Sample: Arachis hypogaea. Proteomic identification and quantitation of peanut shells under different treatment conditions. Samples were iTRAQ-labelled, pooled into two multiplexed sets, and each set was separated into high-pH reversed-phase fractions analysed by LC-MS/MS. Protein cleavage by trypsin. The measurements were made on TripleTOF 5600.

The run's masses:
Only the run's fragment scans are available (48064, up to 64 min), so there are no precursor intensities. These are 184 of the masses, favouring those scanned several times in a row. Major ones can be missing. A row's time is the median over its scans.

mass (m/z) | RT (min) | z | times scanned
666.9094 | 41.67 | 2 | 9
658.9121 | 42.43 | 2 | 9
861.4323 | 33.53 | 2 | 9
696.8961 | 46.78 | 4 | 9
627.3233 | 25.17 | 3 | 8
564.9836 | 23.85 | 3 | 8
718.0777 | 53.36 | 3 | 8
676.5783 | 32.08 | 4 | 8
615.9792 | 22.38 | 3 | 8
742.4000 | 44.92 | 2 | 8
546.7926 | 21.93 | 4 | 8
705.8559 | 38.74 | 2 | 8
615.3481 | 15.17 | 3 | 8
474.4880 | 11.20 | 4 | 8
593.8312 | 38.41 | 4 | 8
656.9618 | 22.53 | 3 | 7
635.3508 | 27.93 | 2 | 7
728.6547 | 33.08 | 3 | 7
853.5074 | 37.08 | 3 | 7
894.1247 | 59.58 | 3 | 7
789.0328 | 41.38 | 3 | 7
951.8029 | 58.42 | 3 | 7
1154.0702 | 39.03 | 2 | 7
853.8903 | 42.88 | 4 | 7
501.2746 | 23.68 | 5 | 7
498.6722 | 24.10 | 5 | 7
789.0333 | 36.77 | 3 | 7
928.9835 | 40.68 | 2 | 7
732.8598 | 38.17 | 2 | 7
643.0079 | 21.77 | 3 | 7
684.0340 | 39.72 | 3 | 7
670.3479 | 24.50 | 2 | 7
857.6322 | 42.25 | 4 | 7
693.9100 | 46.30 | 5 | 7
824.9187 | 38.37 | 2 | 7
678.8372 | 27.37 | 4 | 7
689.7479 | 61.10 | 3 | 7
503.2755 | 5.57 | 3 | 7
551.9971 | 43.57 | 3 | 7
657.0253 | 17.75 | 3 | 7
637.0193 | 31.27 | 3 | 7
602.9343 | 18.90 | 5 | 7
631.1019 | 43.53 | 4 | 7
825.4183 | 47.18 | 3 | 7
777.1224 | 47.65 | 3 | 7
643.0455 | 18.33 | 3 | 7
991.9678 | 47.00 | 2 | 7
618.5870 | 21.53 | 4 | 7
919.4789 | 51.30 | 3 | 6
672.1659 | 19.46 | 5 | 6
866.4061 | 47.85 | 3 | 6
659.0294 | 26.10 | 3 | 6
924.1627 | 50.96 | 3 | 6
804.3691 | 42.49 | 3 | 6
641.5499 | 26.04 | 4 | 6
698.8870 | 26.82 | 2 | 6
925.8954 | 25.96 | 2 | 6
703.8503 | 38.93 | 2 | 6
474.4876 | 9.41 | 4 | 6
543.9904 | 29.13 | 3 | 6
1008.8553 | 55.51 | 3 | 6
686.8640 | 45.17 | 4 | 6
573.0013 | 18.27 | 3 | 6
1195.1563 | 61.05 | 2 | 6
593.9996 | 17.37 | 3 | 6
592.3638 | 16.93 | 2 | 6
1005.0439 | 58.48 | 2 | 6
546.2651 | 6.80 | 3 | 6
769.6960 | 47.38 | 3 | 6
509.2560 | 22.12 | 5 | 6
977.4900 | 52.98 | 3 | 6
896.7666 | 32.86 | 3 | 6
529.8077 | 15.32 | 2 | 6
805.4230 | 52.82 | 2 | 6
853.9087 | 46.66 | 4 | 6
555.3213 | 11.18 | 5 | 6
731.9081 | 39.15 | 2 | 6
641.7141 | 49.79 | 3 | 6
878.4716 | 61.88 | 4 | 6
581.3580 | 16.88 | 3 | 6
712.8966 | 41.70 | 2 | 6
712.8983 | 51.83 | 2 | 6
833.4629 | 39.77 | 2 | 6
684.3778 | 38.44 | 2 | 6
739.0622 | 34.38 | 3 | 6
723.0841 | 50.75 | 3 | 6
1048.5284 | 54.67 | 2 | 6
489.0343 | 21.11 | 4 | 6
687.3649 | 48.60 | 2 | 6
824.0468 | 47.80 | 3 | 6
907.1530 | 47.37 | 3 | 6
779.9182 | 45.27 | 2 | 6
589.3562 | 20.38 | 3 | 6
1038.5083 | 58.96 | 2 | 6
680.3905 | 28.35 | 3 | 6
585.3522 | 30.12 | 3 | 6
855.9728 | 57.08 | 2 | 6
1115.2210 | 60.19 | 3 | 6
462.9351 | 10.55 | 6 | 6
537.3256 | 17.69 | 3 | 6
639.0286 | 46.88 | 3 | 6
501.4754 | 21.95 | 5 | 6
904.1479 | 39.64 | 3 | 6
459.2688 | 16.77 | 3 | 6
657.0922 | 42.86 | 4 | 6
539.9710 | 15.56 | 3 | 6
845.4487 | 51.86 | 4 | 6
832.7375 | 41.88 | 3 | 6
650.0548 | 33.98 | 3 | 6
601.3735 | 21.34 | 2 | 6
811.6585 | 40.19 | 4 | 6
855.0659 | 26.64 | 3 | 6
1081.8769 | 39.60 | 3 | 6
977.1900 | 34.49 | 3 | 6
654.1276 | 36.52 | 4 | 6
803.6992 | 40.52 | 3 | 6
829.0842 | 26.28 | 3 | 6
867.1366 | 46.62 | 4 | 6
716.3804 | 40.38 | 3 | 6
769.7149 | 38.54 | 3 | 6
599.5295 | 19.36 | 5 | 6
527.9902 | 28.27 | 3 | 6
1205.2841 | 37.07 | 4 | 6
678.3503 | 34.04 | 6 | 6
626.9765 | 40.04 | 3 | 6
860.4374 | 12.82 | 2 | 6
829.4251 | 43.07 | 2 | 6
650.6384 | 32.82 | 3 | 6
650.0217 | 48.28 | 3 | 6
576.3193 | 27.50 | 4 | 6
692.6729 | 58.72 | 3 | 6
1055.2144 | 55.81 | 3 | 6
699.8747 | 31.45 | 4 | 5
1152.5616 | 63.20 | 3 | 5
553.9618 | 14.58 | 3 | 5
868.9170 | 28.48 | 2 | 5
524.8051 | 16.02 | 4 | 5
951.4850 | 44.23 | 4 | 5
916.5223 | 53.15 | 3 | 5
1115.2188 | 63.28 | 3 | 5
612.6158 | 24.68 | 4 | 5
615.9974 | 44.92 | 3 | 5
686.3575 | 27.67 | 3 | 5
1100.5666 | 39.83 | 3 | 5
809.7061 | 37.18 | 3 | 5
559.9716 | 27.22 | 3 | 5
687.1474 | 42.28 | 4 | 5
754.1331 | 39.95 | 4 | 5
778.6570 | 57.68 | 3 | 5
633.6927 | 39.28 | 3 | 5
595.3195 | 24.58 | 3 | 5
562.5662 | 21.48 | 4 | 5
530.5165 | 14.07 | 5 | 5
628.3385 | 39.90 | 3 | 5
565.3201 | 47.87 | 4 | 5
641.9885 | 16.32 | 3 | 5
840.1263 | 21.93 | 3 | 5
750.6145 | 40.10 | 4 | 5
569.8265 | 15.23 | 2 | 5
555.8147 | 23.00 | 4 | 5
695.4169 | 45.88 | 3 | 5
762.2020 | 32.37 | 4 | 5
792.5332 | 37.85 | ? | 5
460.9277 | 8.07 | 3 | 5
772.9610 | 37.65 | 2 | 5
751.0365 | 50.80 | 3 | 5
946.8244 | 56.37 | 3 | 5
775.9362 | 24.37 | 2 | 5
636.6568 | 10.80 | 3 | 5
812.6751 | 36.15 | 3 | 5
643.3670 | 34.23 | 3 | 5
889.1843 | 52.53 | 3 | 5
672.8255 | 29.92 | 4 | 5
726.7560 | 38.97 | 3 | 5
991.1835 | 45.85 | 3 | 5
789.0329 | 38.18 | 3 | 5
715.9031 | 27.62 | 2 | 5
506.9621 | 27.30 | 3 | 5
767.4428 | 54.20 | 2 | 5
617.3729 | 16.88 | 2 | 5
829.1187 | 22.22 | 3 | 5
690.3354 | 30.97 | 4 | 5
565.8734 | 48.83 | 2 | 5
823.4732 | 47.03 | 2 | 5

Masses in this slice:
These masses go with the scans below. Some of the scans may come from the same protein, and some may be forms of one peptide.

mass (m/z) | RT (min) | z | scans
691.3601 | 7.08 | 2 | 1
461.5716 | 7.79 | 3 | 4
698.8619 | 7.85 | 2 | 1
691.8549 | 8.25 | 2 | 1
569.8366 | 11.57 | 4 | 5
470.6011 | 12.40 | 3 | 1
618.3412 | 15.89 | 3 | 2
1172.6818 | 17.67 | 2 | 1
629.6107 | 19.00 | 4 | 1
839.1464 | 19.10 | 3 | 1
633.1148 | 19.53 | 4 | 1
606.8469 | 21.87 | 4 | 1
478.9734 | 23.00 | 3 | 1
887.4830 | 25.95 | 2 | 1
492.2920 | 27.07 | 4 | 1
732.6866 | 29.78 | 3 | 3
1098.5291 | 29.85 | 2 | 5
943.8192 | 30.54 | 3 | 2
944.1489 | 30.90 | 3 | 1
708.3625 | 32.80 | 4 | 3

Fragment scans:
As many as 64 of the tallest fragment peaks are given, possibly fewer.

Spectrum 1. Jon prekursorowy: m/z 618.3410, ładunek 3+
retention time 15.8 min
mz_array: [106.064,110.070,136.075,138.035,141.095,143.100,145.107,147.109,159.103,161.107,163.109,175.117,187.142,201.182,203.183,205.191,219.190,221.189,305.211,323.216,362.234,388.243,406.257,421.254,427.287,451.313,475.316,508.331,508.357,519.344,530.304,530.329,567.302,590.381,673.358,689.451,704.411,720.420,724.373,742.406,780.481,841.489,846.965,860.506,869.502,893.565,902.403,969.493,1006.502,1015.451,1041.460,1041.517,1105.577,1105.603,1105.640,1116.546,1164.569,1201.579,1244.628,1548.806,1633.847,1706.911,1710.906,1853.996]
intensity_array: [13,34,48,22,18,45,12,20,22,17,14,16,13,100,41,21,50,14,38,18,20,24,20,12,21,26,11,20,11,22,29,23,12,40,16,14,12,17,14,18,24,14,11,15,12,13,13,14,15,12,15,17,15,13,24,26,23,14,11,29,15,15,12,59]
Best candidate: [+304.2054]-TLAVSATYPDGK[+304.2054], carrying a sodium ion in place of a proton (+21.982 Da) at an undetermined site
Confidence: 0.90
Source protein: Lectin (Ahy_B09g098987, A0A444XSL0)
Peak labels:
  136.075 imm. Y
  590.381 b3
  305.211 intact tag
  451.313 y1
  1164.569 y8
  519.344 b2
  508.331 y2
  406.257 b1
  742.406 y4
  1006.502 y6
  724.373 y11²⁺
  689.451 b4

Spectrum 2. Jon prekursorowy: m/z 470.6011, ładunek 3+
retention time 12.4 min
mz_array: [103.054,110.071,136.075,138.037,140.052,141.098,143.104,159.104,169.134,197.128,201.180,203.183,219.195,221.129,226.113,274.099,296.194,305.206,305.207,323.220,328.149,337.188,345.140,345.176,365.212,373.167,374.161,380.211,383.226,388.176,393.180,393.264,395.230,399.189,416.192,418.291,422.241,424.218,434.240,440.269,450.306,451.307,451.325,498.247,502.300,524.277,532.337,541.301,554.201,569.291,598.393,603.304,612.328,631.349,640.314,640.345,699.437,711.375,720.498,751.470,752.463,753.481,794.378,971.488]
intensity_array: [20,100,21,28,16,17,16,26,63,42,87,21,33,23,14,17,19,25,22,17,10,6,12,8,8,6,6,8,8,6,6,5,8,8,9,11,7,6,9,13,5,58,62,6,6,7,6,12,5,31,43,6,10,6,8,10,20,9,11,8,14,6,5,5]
Best candidate: unidentified

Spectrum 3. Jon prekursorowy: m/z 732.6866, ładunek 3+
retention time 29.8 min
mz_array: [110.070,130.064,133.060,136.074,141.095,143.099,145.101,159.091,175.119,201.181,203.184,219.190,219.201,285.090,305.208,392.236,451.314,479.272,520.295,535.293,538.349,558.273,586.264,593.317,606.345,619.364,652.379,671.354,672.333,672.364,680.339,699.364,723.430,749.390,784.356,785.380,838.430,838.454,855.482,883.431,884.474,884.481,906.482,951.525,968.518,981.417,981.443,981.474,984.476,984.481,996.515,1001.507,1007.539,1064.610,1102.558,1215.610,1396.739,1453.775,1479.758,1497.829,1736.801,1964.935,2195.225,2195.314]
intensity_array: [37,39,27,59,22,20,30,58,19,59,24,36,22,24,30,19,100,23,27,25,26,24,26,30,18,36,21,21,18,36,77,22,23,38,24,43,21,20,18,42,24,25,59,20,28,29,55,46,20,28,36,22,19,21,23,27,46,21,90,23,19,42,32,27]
Best candidate: [+304.2054]-SSNSWDPSYTHIGIDVN
Confidence: 0.60
Source protein: a variant or close relative of Lectin (Ahy_B09g098987, A0A444XSL0), if the peptide is right
Peak labels:
  680.339 b4
  136.074 imm. Y
  159.091 imm. W
  981.443 b6
  1964.935 b15
  749.390 y7-H2O
  110.070 imm. H
  593.317 b3
  305.208 intact tag
  133.060 y1
  1215.610 y11
  479.272 b2
  1736.801 b13
  392.236 b1

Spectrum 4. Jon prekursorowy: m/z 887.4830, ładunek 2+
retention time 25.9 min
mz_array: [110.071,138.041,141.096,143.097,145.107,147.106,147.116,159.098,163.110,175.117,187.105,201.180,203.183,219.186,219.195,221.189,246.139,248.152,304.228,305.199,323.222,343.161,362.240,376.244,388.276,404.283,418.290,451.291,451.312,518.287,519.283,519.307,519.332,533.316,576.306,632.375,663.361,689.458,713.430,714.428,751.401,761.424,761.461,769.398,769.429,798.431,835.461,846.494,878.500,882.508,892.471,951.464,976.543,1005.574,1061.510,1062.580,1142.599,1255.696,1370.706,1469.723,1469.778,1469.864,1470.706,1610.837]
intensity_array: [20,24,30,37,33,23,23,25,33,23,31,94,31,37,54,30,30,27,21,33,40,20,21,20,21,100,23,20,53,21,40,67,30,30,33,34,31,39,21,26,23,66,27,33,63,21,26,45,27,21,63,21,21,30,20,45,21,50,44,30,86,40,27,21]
Best candidate: [+304.2054]-VDLEMLGTC[+57.0215]K[+304.2054]
Confidence: 0.99
Source protein: Chaperonin CPN60-2 (Ahy_A09g042888, A0A445BH25)
Peak labels:
  404.283 b1
  519.307 b2
  761.424 b4
  892.471 b5
  769.429 y4
  451.312 y1
  1255.696 y8
  1062.580 b7
  1370.706 y9
  1005.574 b6
  878.500 precursor-H2O²⁺
  751.401 y4-H2O
  882.508 y5
  1142.599 y7

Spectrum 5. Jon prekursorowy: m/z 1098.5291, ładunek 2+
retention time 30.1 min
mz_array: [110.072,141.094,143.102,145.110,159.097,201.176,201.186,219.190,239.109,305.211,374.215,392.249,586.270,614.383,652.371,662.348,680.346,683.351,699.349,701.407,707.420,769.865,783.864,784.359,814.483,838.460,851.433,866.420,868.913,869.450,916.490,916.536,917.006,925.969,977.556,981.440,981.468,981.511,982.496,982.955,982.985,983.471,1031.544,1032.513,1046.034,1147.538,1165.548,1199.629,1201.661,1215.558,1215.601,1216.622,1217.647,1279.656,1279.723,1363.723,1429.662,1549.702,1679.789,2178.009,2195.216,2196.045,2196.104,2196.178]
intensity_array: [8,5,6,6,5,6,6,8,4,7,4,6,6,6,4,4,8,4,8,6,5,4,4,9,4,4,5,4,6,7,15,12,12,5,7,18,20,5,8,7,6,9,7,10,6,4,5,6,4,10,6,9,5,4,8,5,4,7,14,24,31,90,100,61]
Best candidate: [+304.2054]-SSNSWDPSYTHIGIDVN
Confidence: 0.99
Source protein: a variant or close relative of Lectin (Ahy_B09g098987, A0A444XSL0)
Peak labels:
  2196.045 precursor
  981.468 b6
  1679.789 b12
  1032.513 b16²⁺
  680.346 b4
  110.072 imm. H
  982.955 b15²⁺
  305.211 intact tag
  1549.702 b11-NH3
  392.249 b1
  868.913 b13²⁺
  1215.601 y11
  851.433 y8-NH3
  1165.548 b8
  1147.538 b8-H2O
  866.420 b5
  662.348 b4-H2O
  1429.662 b10
  783.864 b11²⁺

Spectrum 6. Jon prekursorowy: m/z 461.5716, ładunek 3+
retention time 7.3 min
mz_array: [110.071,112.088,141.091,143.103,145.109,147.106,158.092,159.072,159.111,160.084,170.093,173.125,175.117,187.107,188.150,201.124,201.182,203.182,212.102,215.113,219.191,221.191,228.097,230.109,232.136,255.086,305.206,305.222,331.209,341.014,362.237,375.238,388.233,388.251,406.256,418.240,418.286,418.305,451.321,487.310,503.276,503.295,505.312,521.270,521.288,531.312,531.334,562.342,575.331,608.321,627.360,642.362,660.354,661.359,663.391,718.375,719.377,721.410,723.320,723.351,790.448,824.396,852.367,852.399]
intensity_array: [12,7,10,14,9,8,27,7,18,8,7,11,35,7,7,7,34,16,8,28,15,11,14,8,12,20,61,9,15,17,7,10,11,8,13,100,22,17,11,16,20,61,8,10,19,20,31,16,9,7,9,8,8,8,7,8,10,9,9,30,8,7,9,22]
Best candidate: [+304.2054]-TDSN[+0.9840]EISVGR
Confidence: 0.99
Source protein: Lectin (Ahy_B09g098987, A0A444XSL0)
Peak labels:
  418.240 y4
  175.117 y1
  531.334 y5
  723.351 b4
  215.113 y2-NH3
  158.092 y1-NH3
  852.399 b5
  503.276 b2-H2O
  521.288 b2
  331.209 y3
  406.256 b1
  232.136 y2
  642.362 y6-H2O
  608.321 b3
  824.396 a5
  112.088 imm. R-NH3

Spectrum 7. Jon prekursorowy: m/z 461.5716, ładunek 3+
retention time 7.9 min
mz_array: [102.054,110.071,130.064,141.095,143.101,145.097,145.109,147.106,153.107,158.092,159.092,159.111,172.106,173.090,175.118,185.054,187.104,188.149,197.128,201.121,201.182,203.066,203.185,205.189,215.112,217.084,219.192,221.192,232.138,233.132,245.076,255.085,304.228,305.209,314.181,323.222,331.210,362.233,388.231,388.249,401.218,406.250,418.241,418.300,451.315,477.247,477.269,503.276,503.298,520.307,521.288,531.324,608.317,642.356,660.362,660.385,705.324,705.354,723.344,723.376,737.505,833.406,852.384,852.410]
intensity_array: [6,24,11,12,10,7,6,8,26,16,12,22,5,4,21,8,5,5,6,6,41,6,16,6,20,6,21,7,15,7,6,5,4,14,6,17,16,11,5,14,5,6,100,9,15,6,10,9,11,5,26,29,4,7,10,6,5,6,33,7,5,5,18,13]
Same precursor as scan 6. Shared peaks include that scan's b3, b4, b5, y1, y2, y3, y4 and y5.
Best candidate: [+304.2054]-TDSN[+0.9840]EISVGR
Confidence: 0.99
Source protein: Lectin (Ahy_B09g098987, A0A444XSL0)
Peak labels:
  418.241 y4
  723.344 b4
  531.324 y5
  521.288 b2
  175.118 y1
  215.112 y2-NH3
  852.384 b5
  158.092 y1-NH3
  331.210 y3
  232.138 y2
  305.209 intact tag
  660.362 y6
  503.276 b2-H2O
  185.054 internal DS-H2O
  642.356 y6-H2O
  102.054 imm. E
  201.121 internal IS
  203.066 internal DS
  314.181 y3-NH3
  245.076 internal N[+0.9840]E
  401.218 y4-NH3
  705.324 b4-H2O
  608.317 b3

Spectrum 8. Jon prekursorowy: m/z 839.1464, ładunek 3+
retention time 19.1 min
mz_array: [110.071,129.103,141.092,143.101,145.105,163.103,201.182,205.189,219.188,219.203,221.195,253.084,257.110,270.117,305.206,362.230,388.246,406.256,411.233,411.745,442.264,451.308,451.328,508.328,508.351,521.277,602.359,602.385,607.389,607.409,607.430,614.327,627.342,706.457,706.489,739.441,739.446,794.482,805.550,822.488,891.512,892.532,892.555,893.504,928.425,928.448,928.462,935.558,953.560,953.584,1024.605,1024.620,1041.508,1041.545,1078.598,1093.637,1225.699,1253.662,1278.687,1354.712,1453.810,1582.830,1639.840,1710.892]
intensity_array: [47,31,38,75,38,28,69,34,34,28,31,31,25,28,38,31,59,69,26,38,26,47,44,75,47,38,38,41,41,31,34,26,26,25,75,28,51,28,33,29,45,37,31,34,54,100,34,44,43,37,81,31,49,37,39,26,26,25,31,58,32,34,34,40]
Best candidate: [+304.2054]-TPVHTIASN[+0.9840]AGVEGAVVVGK[+304.2054]
Confidence: 0.80
Source protein: Chaperonin CPN60-2 (Ahy_A09g042888, A0A445BH25), if the peptide is right
Peak labels:
  1024.605 b7
  706.489 y4
  406.256 b1
  1354.712 b11
  110.071 imm. H
  935.558 b6-H2O
  602.385 b3
  1710.892 b15
  411.745 b5-H2O²⁺
  953.584 b6
  1582.830 b13
  1639.840 b14
  805.550 y5
  1453.810 b12
  607.409 y3
  822.488 b5-H2O
  739.441 b4
  1093.637 b8-H2O

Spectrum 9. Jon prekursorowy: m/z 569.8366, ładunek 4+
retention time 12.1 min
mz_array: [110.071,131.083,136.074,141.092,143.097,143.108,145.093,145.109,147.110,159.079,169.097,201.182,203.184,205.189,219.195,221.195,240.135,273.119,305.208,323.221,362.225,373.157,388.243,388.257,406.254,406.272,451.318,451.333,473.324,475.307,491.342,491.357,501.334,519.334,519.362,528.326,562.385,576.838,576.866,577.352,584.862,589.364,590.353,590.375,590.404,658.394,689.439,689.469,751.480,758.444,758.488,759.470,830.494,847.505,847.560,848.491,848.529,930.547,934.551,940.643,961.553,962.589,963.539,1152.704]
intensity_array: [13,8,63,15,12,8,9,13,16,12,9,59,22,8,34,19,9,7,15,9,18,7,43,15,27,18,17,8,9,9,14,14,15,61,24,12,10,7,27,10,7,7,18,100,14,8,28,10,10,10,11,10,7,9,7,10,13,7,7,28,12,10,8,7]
Best candidate: [+304.2054]-TLAVSANYPDGK[+304.2054]K[+304.2054]
Confidence: 0.99
Source protein: a variant or close relative of Lectin (Ahy_B09g098987, A0A444XSL0)
Peak labels:
  590.375 b3
  136.074 imm. Y
  519.334 b2
  940.643 y3
  689.439 b4
  406.254 b1
  576.866 y5²⁺
  451.318 y1
  305.208 intact tag
  501.334 b2-H2O
  491.342 a2
  961.553 b7
  528.326 y4²⁺
  562.385 a3
  847.505 b6
  658.394 y6²⁺
  1152.704 y5

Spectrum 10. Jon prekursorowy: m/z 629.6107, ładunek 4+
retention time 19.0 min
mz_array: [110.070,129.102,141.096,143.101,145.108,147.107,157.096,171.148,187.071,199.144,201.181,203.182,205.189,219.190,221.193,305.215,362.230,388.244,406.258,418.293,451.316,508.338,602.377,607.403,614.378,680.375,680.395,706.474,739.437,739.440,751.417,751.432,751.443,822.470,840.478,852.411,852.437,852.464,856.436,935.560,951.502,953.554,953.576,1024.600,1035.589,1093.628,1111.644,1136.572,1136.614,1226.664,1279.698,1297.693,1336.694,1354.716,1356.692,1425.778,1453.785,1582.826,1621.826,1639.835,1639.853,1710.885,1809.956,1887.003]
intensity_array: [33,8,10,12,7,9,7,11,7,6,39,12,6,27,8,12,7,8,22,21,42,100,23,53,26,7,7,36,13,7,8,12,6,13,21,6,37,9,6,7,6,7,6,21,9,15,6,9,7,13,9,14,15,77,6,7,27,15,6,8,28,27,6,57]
Best candidate: [+304.2054]-TPVHTIASN[+0.9840]AGVEGAVVVGK[+304.2054]
Confidence: 0.99
Source protein: Chaperonin CPN60-2 (Ahy_A09g042888, A0A445BH25)
Peak labels:
  508.338 y2
  1354.716 b11
  607.403 y3
  451.316 y1
  706.474 y4
  110.070 imm. H
  1639.853 b14
  1453.785 b12
  1710.885 b15
  602.377 b3
  406.258 b1
  840.478 b5
  1024.600 b7
  1336.694 b11-H2O
  1582.826 b13
  1093.628 b8-H2O
  1297.693 b10
  822.470 b5-H2O
  1226.664 b9
  171.148 internal VV-CO
  1279.698 b10-H2O
  129.102 internal GV-CO
  187.071 internal N[+0.9840]A
  739.440 b4
  935.560 b6-H2O
  157.096 internal GV
  1809.956 b16
  199.144 internal VV
  953.576 b6
  1111.644 b8
  1621.826 b14-H2O

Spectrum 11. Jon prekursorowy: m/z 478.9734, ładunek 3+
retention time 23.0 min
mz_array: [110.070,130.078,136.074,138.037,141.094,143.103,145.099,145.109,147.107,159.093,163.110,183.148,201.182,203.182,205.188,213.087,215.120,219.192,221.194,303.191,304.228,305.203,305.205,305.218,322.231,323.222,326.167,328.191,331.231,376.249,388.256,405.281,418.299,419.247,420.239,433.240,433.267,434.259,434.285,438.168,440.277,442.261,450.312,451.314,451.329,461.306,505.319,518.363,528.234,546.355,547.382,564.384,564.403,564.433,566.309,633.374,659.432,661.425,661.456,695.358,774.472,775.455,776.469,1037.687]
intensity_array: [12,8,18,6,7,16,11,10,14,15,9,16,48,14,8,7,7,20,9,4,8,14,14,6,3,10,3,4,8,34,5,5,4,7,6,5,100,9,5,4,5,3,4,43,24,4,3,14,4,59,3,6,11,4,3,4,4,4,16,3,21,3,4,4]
Best candidate: [+304.2054]-AGIIDPLK[+304.2054]
Confidence: 0.99
Source protein: a variant or close relative of Chaperonin CPN60-2 (Ahy_A09g042888, A0A445BH25)
Peak labels:
  433.267 b2
  546.355 b3
  451.314 y1
  376.249 b1
  774.472 b5
  661.456 y3
  518.363 a3
  564.403 y2
  331.231 y3²⁺
  213.087 internal DP
  434.285 y1-NH3
  405.281 a2
  776.469 y4
  659.432 b4
  547.382 y2-NH3

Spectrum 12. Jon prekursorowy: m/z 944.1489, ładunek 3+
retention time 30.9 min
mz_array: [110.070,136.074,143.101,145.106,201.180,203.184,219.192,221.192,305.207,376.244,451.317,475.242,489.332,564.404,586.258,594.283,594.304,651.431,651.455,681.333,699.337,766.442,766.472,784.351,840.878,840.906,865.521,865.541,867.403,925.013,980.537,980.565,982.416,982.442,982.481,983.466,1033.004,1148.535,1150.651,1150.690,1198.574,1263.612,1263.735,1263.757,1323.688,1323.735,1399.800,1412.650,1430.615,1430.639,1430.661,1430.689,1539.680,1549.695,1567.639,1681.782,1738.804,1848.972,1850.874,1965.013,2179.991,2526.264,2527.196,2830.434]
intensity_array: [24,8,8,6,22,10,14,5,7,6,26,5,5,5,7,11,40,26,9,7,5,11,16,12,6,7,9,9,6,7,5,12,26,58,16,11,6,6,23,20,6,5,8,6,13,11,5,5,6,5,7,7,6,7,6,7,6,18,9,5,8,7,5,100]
Best candidate: [+304.2054]-SSN[+0.9840]SWDPSYTHIGIDVN[+0.9840]SIK[+304.2054]
Confidence: 0.98
Source protein: a variant or close relative of Lectin (Ahy_B09g098987, A0A444XSL0)
Peak labels:
  2830.434 precursor
  982.442 b6
  594.304 b3
  651.431 y3
  451.317 y1
  110.070 imm. H
  1150.651 y8
  1848.972 y14
  766.472 y4
  784.351 b11²⁺
  980.565 y6
  983.466 b15²⁺
  1850.874 b14
  865.521 y5
  136.074 imm. Y
  2179.991 b17
  681.333 b4
  925.013 y14²⁺
  840.906 b12²⁺
  586.258 internal PSYTH
  1549.695 b11-H2O
  867.403 b5
  1263.757 y9
  1148.535 b8-H2O
  1033.004 b16²⁺
  564.404 y2
  1430.639 b10
  1412.650 b10-H2O

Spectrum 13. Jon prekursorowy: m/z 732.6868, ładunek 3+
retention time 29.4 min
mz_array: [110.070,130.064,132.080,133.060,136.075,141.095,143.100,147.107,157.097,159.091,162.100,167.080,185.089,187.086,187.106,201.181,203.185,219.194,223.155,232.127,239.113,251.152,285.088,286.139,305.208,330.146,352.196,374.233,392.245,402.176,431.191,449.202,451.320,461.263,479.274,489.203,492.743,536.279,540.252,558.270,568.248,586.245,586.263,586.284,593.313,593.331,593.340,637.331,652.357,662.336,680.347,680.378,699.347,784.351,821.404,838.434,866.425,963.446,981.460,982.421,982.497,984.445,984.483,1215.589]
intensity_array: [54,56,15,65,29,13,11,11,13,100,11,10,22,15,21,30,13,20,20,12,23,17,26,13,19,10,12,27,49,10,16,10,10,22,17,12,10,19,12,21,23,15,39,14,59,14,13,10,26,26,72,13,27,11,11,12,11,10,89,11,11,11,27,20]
Same neutral mass as scan 5, at another charge. The peaks in common include scan 5's b1, b4, b5, b6 and y11.
Best candidate: [+304.2054]-SSNSWDPSYTHIGIDVN
Confidence: 0.99
Source protein: a variant or close relative of Lectin (Ahy_B09g098987, A0A444XSL0)
Peak labels:
  159.091 imm. W
  981.460 b6
  680.347 b4
  133.060 y1
  593.313 b3
  110.070 imm. H
  392.245 b1
  136.075 imm. Y
  652.357 a4
  662.336 b4-H2O
  239.113 internal TH
  461.263 b2-H2O
  185.089 internal PS
  1215.589 y11
  305.208 intact tag
  479.274 b2
  286.139 internal GID
  157.097 internal PS-CO
  232.127 y2
  838.434 a5
  489.203 internal SYTH
  352.196 internal THI
  866.425 b5
  449.202 internal PSYT
  963.446 b6-H2O
  167.080 internal PS-H2O
  402.176 internal YTH

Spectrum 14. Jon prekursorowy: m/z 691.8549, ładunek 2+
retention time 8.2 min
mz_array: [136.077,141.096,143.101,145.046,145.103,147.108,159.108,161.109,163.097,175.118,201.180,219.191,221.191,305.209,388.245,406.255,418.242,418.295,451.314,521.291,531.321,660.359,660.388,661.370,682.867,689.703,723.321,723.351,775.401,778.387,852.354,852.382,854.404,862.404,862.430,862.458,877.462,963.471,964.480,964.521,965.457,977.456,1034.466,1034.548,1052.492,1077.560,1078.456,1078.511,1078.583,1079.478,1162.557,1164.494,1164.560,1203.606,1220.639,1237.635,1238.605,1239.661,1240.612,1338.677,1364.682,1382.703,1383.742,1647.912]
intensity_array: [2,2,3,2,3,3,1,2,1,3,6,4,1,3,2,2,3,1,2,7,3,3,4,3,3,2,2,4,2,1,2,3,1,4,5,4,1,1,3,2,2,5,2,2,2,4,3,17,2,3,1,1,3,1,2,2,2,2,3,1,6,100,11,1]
Same neutral mass as scan 6, at another charge. The peaks in common include scan 6's b1, b2, b4, b5, y1, y4 and y5.
Best candidate: [+304.2054]-TDSN[+0.9840]EISVGR
Confidence: 0.99
Source protein: Lectin (Ahy_B09g098987, A0A444XSL0)
Peak labels:
  1382.703 precursor
  521.291 b2
  862.430 y8
  977.456 y9
  723.351 b4
  660.359 y6
  418.242 y4
  852.382 b5
  175.118 y1
  531.321 y5
  305.209 intact tag
  1052.492 b7
  965.457 b6
  406.255 b1
  1034.466 b7-H2O
  775.401 y7

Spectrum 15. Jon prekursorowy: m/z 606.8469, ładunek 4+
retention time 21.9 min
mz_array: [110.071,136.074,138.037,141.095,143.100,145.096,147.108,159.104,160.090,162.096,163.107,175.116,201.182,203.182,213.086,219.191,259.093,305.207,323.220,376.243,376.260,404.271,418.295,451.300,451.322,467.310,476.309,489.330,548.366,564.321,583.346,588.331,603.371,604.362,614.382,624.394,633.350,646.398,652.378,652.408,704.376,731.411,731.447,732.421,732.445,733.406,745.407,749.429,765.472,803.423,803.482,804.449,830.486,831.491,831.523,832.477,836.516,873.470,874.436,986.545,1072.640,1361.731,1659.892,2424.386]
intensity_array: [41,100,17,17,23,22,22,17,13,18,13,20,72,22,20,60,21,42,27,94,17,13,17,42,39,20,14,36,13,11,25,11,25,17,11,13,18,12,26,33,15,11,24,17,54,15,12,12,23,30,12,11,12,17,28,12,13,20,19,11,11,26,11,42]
Best candidate: [+304.2054]-ALYLAQVHLSDK[+304.2054]STNR
Confidence: 0.90
Source protein: Lectin (Ahy_B09g098987, A0A444XSL0)
Peak labels:
  136.074 imm. Y
  376.243 b1
  110.071 imm. H
  489.330 b2
  652.408 b3
  1361.731 y9
  765.472 b4
  175.116 y1
  836.516 b5
  624.394 a3
  749.429 b11-H2O²⁺
  1659.892 y12

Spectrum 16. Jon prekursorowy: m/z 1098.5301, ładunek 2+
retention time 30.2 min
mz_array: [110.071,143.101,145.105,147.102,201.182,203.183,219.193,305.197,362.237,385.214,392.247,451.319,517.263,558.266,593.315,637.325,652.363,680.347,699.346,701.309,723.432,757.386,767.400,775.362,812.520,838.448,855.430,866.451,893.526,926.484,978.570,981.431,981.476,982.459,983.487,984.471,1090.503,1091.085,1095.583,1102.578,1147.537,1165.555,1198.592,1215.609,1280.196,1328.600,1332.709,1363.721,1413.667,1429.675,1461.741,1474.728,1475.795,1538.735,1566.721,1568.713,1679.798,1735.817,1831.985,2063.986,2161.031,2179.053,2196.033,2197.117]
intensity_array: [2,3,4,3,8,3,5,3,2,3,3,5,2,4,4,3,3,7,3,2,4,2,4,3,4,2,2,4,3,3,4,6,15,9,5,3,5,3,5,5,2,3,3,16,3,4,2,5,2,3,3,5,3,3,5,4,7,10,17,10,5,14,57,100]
The same precursor as scan 5 and at about the same time. Shared peaks include scan 5's b1, b4, b6, b8, b10, b12 and y11.
Best candidate: [+304.2054]-SSNSWDPSYTHIGIDVN
Confidence: 0.99
Source protein: a variant or close relative of Lectin (Ahy_B09g098987, A0A444XSL0)
Peak labels:
  1215.609 y11
  981.476 b6
  2063.986 b16
  1679.798 b12
  680.347 b4
  1566.721 b11
  767.400 y7
  1328.600 b9
  593.315 b3
  1198.592 y11-NH3
  775.362 b11-NH3²⁺
  1429.675 b10
  699.346 internal PSYTHI
  652.363 a4
  1165.555 b8
  392.247 b1
  1147.537 b8-H2O
  110.071 imm. H
  517.263 y5

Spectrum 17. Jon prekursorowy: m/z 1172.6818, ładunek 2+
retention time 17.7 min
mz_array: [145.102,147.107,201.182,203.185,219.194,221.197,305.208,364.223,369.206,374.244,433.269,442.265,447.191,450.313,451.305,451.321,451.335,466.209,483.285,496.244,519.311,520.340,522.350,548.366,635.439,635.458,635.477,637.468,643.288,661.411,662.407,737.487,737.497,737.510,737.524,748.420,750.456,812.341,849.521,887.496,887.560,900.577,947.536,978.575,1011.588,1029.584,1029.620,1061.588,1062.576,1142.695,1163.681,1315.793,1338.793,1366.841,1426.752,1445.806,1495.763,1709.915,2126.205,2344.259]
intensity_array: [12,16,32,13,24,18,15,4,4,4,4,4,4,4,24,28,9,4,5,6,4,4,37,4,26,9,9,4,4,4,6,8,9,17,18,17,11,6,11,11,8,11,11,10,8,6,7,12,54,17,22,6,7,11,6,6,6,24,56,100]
Best candidate: [+304.2054]-K[+304.2054]YELSHEVDLAK[+304.2054]
Confidence: 0.99
Source protein: a variant or close relative of Lectin (Ahy_B09g098987, A0A444XSL0)
Peak labels:
  522.350 y2
  451.321 y1
  635.439 y3
  1709.915 b9
  1163.681 precursor-H2O²⁺
  748.420 b7²⁺
  737.510 b1
  1142.695 b4
  849.521 y5
  750.456 y4
  900.577 b2
  947.536 b11²⁺
  978.575 y6
  1029.620 b3

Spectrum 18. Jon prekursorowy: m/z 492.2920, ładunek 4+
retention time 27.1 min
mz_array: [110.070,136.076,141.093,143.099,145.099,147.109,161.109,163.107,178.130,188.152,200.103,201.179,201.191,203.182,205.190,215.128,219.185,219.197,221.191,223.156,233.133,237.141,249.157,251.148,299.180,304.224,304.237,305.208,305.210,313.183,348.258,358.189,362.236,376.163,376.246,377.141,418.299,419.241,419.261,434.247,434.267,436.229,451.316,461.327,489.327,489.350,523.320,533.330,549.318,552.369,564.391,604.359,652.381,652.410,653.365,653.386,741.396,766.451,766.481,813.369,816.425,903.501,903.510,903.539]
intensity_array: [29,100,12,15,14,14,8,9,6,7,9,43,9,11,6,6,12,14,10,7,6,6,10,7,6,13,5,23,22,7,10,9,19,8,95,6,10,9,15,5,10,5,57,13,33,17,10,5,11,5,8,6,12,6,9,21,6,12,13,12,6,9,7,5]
Relative to scan 15, this peptide measures about 458.22 Da lighter. Shared peaks include that scan's b1 and b2. Shifted by that mass: that scan's y9 to 903.510 (y5 here).
Best candidate: [+304.2054]-ALYLAQVHLSDK[+304.2054]
Confidence: 0.99
Source protein: Lectin (Ahy_B09g098987, A0A444XSL0)
Peak labels:
  136.076 imm. Y
  376.246 b1
  451.316 y1
  489.327 b2
  110.070 imm. H
  305.210 intact tag
  653.386 y3
  461.327 a2
  652.381 b3
  766.451 y4
  549.318 y2-NH3
  348.258 a1
  251.148 internal HL
  903.510 y5
  313.183 internal LAQ
  436.229 internal AQVH

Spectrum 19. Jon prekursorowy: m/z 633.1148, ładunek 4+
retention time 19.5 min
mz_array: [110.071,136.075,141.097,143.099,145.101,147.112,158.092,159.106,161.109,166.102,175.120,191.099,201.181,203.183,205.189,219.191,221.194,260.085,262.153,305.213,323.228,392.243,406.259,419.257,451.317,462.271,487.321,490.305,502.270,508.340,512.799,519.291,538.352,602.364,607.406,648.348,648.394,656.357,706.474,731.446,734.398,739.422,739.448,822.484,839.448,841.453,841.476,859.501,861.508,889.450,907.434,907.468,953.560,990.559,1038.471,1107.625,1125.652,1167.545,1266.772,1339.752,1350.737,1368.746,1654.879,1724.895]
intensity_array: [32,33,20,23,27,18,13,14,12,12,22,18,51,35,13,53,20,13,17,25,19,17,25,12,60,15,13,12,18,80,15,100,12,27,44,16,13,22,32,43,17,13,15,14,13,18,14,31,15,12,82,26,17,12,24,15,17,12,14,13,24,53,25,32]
Best candidate: [+304.2054]-TPVHTIATN[+0.9840]AGVEGAVVVGK[+304.2054]
Confidence: 0.95
Source protein: a variant or close relative of Chaperonin CPN60-2 (Ahy_A09g042888, A0A445BH25)
Peak labels:
  508.340 y2
  451.317 y1
  1368.746 b11
  607.406 y3
  706.474 y4
  1724.895 b15
  110.071 imm. H
  406.259 b1
  305.213 intact tag
  1350.737 b11-H2O
  656.357 b10²⁺
  1125.652 b8
  734.398 b12²⁺
  953.560 b6
  739.448 b4
  512.799 b7²⁺
  1107.625 b8-H2O
  822.484 b5-H2O

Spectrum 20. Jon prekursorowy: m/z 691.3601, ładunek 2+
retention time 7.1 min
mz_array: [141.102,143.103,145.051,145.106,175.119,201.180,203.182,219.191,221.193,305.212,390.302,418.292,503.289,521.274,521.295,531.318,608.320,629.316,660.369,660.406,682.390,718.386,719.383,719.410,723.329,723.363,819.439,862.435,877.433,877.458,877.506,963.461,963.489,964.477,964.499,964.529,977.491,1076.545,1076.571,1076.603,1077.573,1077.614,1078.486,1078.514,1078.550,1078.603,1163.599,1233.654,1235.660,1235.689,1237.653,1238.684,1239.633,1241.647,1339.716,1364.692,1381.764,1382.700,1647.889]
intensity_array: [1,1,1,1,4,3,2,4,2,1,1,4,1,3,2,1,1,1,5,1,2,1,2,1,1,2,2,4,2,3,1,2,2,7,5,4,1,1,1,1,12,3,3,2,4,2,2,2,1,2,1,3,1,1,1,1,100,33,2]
Relative to scan 6, this peptide measures about 0.99 Da lighter. The peaks in common include that scan's b2, b3 and y1.
Best candidate: [+304.2054]-TDSNEISVGR
Confidence: 0.90
Source protein: Lectin (Ahy_B09g098987, A0A444XSL0)
Peak labels:
  660.369 y6
  964.499 b6
  175.119 y1
  521.295 b2
  531.318 y5
  305.212 intact tag
  608.320 b3

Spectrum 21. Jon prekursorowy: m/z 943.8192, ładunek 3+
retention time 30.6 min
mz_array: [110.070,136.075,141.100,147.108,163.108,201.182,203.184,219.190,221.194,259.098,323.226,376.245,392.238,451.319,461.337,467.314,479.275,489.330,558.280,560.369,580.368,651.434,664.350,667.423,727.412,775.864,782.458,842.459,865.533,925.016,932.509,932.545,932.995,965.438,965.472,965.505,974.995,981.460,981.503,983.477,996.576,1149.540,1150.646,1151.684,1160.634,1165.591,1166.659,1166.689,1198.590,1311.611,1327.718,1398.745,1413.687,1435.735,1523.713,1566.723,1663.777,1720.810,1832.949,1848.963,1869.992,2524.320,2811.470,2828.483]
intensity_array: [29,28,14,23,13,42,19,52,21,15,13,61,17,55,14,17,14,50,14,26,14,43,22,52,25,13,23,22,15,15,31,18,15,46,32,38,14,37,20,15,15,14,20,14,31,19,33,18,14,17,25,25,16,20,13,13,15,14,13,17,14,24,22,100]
Against scan 12, the neutral mass is about 0.99 Da lighter. Recurring here: scan 12's y1, y3, y5, y8 and y14²⁺. Moved by the same mass: scan 12's b6 to 981.460.
Best candidate: [+304.2054]-SSNSWDPSYTHIGIDVN[+0.9840]SIK[+304.2054]
Confidence: 0.80
Source protein: a variant or close relative of Lectin (Ahy_B09g098987, A0A444XSL0), if the peptide is right
Peak labels:
  451.319 y1
  651.434 y3
  981.460 b6
  110.070 imm. H
  136.075 imm. Y
  1150.646 y8
  392.238 b1
  865.533 y5
  925.016 y14²⁺
  479.275 b2
  1566.723 b11

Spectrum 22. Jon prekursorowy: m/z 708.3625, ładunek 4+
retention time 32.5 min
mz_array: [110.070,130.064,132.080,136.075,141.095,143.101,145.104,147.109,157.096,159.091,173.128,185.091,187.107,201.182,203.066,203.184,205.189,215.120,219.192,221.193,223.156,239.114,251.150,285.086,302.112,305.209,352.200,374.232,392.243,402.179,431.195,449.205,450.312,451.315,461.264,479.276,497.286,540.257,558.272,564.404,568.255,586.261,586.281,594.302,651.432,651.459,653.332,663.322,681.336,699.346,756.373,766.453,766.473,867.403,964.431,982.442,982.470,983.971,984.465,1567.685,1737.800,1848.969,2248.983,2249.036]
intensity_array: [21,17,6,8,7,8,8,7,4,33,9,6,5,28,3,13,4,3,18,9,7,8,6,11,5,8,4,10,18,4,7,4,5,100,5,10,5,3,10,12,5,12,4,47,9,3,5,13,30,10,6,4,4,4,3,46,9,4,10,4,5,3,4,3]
The same neutral mass as scan 12, in a different charge state, but 2 min later. The peaks in common include scan 12's b3, b4, b5, b6, y1, y2, y3 and y14.
Best candidate: [+304.2054]-SSN[+0.9840]SWDPSYTHIGIDVN[+0.9840]SIK[+304.2054]
Confidence: 0.95
Source protein: a variant or close relative of Lectin (Ahy_B09g098987, A0A444XSL0)
Peak labels:
  451.315 y1
  594.302 b3
  982.442 b6
  159.091 imm. W
  681.336 b4
  110.070 imm. H
  392.243 b1
  663.322 b4-H2O
  586.261 internal PSYTH
  564.404 y2
  699.346 internal PSYTHI
  479.276 b2
  651.432 y3
  136.075 imm. Y
  239.114 internal TH
  305.209 intact tag
  223.156 internal HI-CO
  185.091 internal PS
  251.150 internal HI
  461.264 b2-H2O
  1737.800 b13
  302.112 internal WD
  157.096 internal PS-CO
  1567.685 b11
  766.453 y4
  449.205 internal PSYT
  867.403 b5
  203.066 internal SN[+0.9840]
  2249.036 b18-H2O
  964.431 b6-H2O
  1848.969 y14

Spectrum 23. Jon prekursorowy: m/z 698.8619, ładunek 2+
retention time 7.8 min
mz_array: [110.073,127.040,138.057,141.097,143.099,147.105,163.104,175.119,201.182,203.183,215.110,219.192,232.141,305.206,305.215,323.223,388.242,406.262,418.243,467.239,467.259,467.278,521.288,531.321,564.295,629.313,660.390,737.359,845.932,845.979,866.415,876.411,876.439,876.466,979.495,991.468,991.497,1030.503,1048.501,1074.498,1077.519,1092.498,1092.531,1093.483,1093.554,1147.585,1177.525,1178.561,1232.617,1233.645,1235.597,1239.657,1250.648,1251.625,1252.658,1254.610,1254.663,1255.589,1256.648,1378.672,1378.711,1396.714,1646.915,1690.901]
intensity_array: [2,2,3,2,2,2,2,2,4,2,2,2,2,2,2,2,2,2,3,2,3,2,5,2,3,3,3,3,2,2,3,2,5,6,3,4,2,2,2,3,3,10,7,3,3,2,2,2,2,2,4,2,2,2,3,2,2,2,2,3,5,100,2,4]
Best candidate: [+304.2054]-TDSQ[+0.9840]EISVGR
Confidence: 0.85
Source protein: a variant or close relative of Lectin (Ahy_B09g098987, A0A444XSL0)
Peak labels:
  876.439 y8
  521.288 b2
  991.468 y9
  737.359 b4
  979.495 b6
  418.243 y4
  866.415 b5
  305.215 intact tag
  406.262 b1
  175.119 y1
  1048.501 b7-H2O
  1147.585 b8-H2O
  215.110 y2-NH3
  531.321 y5
  232.141 y2

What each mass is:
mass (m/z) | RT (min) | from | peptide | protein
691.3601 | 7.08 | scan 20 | [+304.2054]-TDSNEISVGR | Lectin (A0A444XSL0)
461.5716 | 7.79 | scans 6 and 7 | [+304.2054]-TDSN[+0.9840]EISVGR | Lectin (A0A444XSL0)
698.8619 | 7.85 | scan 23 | [+304.2054]-TDSQ[+0.9840]EISVGR | a variant or close relative of Lectin (A0A444XSL0)
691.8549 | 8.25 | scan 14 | [+304.2054]-TDSN[+0.9840]EISVGR | Lectin (A0A444XSL0)
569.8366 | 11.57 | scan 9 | [+304.2054]-TLAVSANYPDGK[+304.2054]K[+304.2054] | a variant or close relative of Lectin (A0A444XSL0)
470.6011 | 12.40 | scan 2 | no label | -
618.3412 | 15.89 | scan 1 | [+304.2054]-TLAVSATYPDGK[+304.2054], carrying a sodium ion in place of a proton (+21.982 Da) at an undetermined site | Lectin (A0A444XSL0)
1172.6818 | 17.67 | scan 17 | [+304.2054]-K[+304.2054]YELSHEVDLAK[+304.2054] | a variant or close relative of Lectin (A0A444XSL0)
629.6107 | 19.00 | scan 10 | [+304.2054]-TPVHTIASN[+0.9840]AGVEGAVVVGK[+304.2054] | Chaperonin CPN60-2 (A0A445BH25)
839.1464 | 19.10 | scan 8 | [+304.2054]-TPVHTIASN[+0.9840]AGVEGAVVVGK[+304.2054] (uncertain) | Chaperonin CPN60-2 (A0A445BH25), if the peptide is right
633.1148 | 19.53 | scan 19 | [+304.2054]-TPVHTIATN[+0.9840]AGVEGAVVVGK[+304.2054] | a variant or close relative of Chaperonin CPN60-2 (A0A445BH25)
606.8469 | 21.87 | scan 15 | [+304.2054]-ALYLAQVHLSDK[+304.2054]STNR | Lectin (A0A444XSL0)
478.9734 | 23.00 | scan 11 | [+304.2054]-AGIIDPLK[+304.2054] | a variant or close relative of Chaperonin CPN60-2 (A0A445BH25)
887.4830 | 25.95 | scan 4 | [+304.2054]-VDLEMLGTC[+57.0215]K[+304.2054] | Chaperonin CPN60-2 (A0A445BH25)
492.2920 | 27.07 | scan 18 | [+304.2054]-ALYLAQVHLSDK[+304.2054] | Lectin (A0A444XSL0)
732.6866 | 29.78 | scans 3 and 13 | [+304.2054]-SSNSWDPSYTHIGIDVN | a variant or close relative of Lectin (A0A444XSL0)
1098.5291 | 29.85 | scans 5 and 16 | [+304.2054]-SSNSWDPSYTHIGIDVN | a variant or close relative of Lectin (A0A444XSL0)
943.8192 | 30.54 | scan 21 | [+304.2054]-SSNSWDPSYTHIGIDVN[+0.9840]SIK[+304.2054] (uncertain) | a variant or close relative of Lectin (A0A444XSL0), if the peptide is right
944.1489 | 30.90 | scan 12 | [+304.2054]-SSN[+0.9840]SWDPSYTHIGIDVN[+0.9840]SIK[+304.2054] | a variant or close relative of Lectin (A0A444XSL0)
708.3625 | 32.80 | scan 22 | [+304.2054]-SSN[+0.9840]SWDPSYTHIGIDVN[+0.9840]SIK[+304.2054] | a variant or close relative of Lectin (A0A444XSL0)

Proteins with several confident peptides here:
- Scans 1, 5, 6, 7, 9, 12, 13, 14, 15, 16, 17, 18, 20, 22 and 23: 9 peptides of Lectin (Ahy_B09g098987, A0A444XSL0) or of its close relatives. Scans 3 and 21 may belong here too.
- Scans 4, 10, 11 and 19: 4 peptides of Chaperonin CPN60-2 (Ahy_A09g042888, A0A445BH25) or of its close relatives. Scan 8 may belong here too.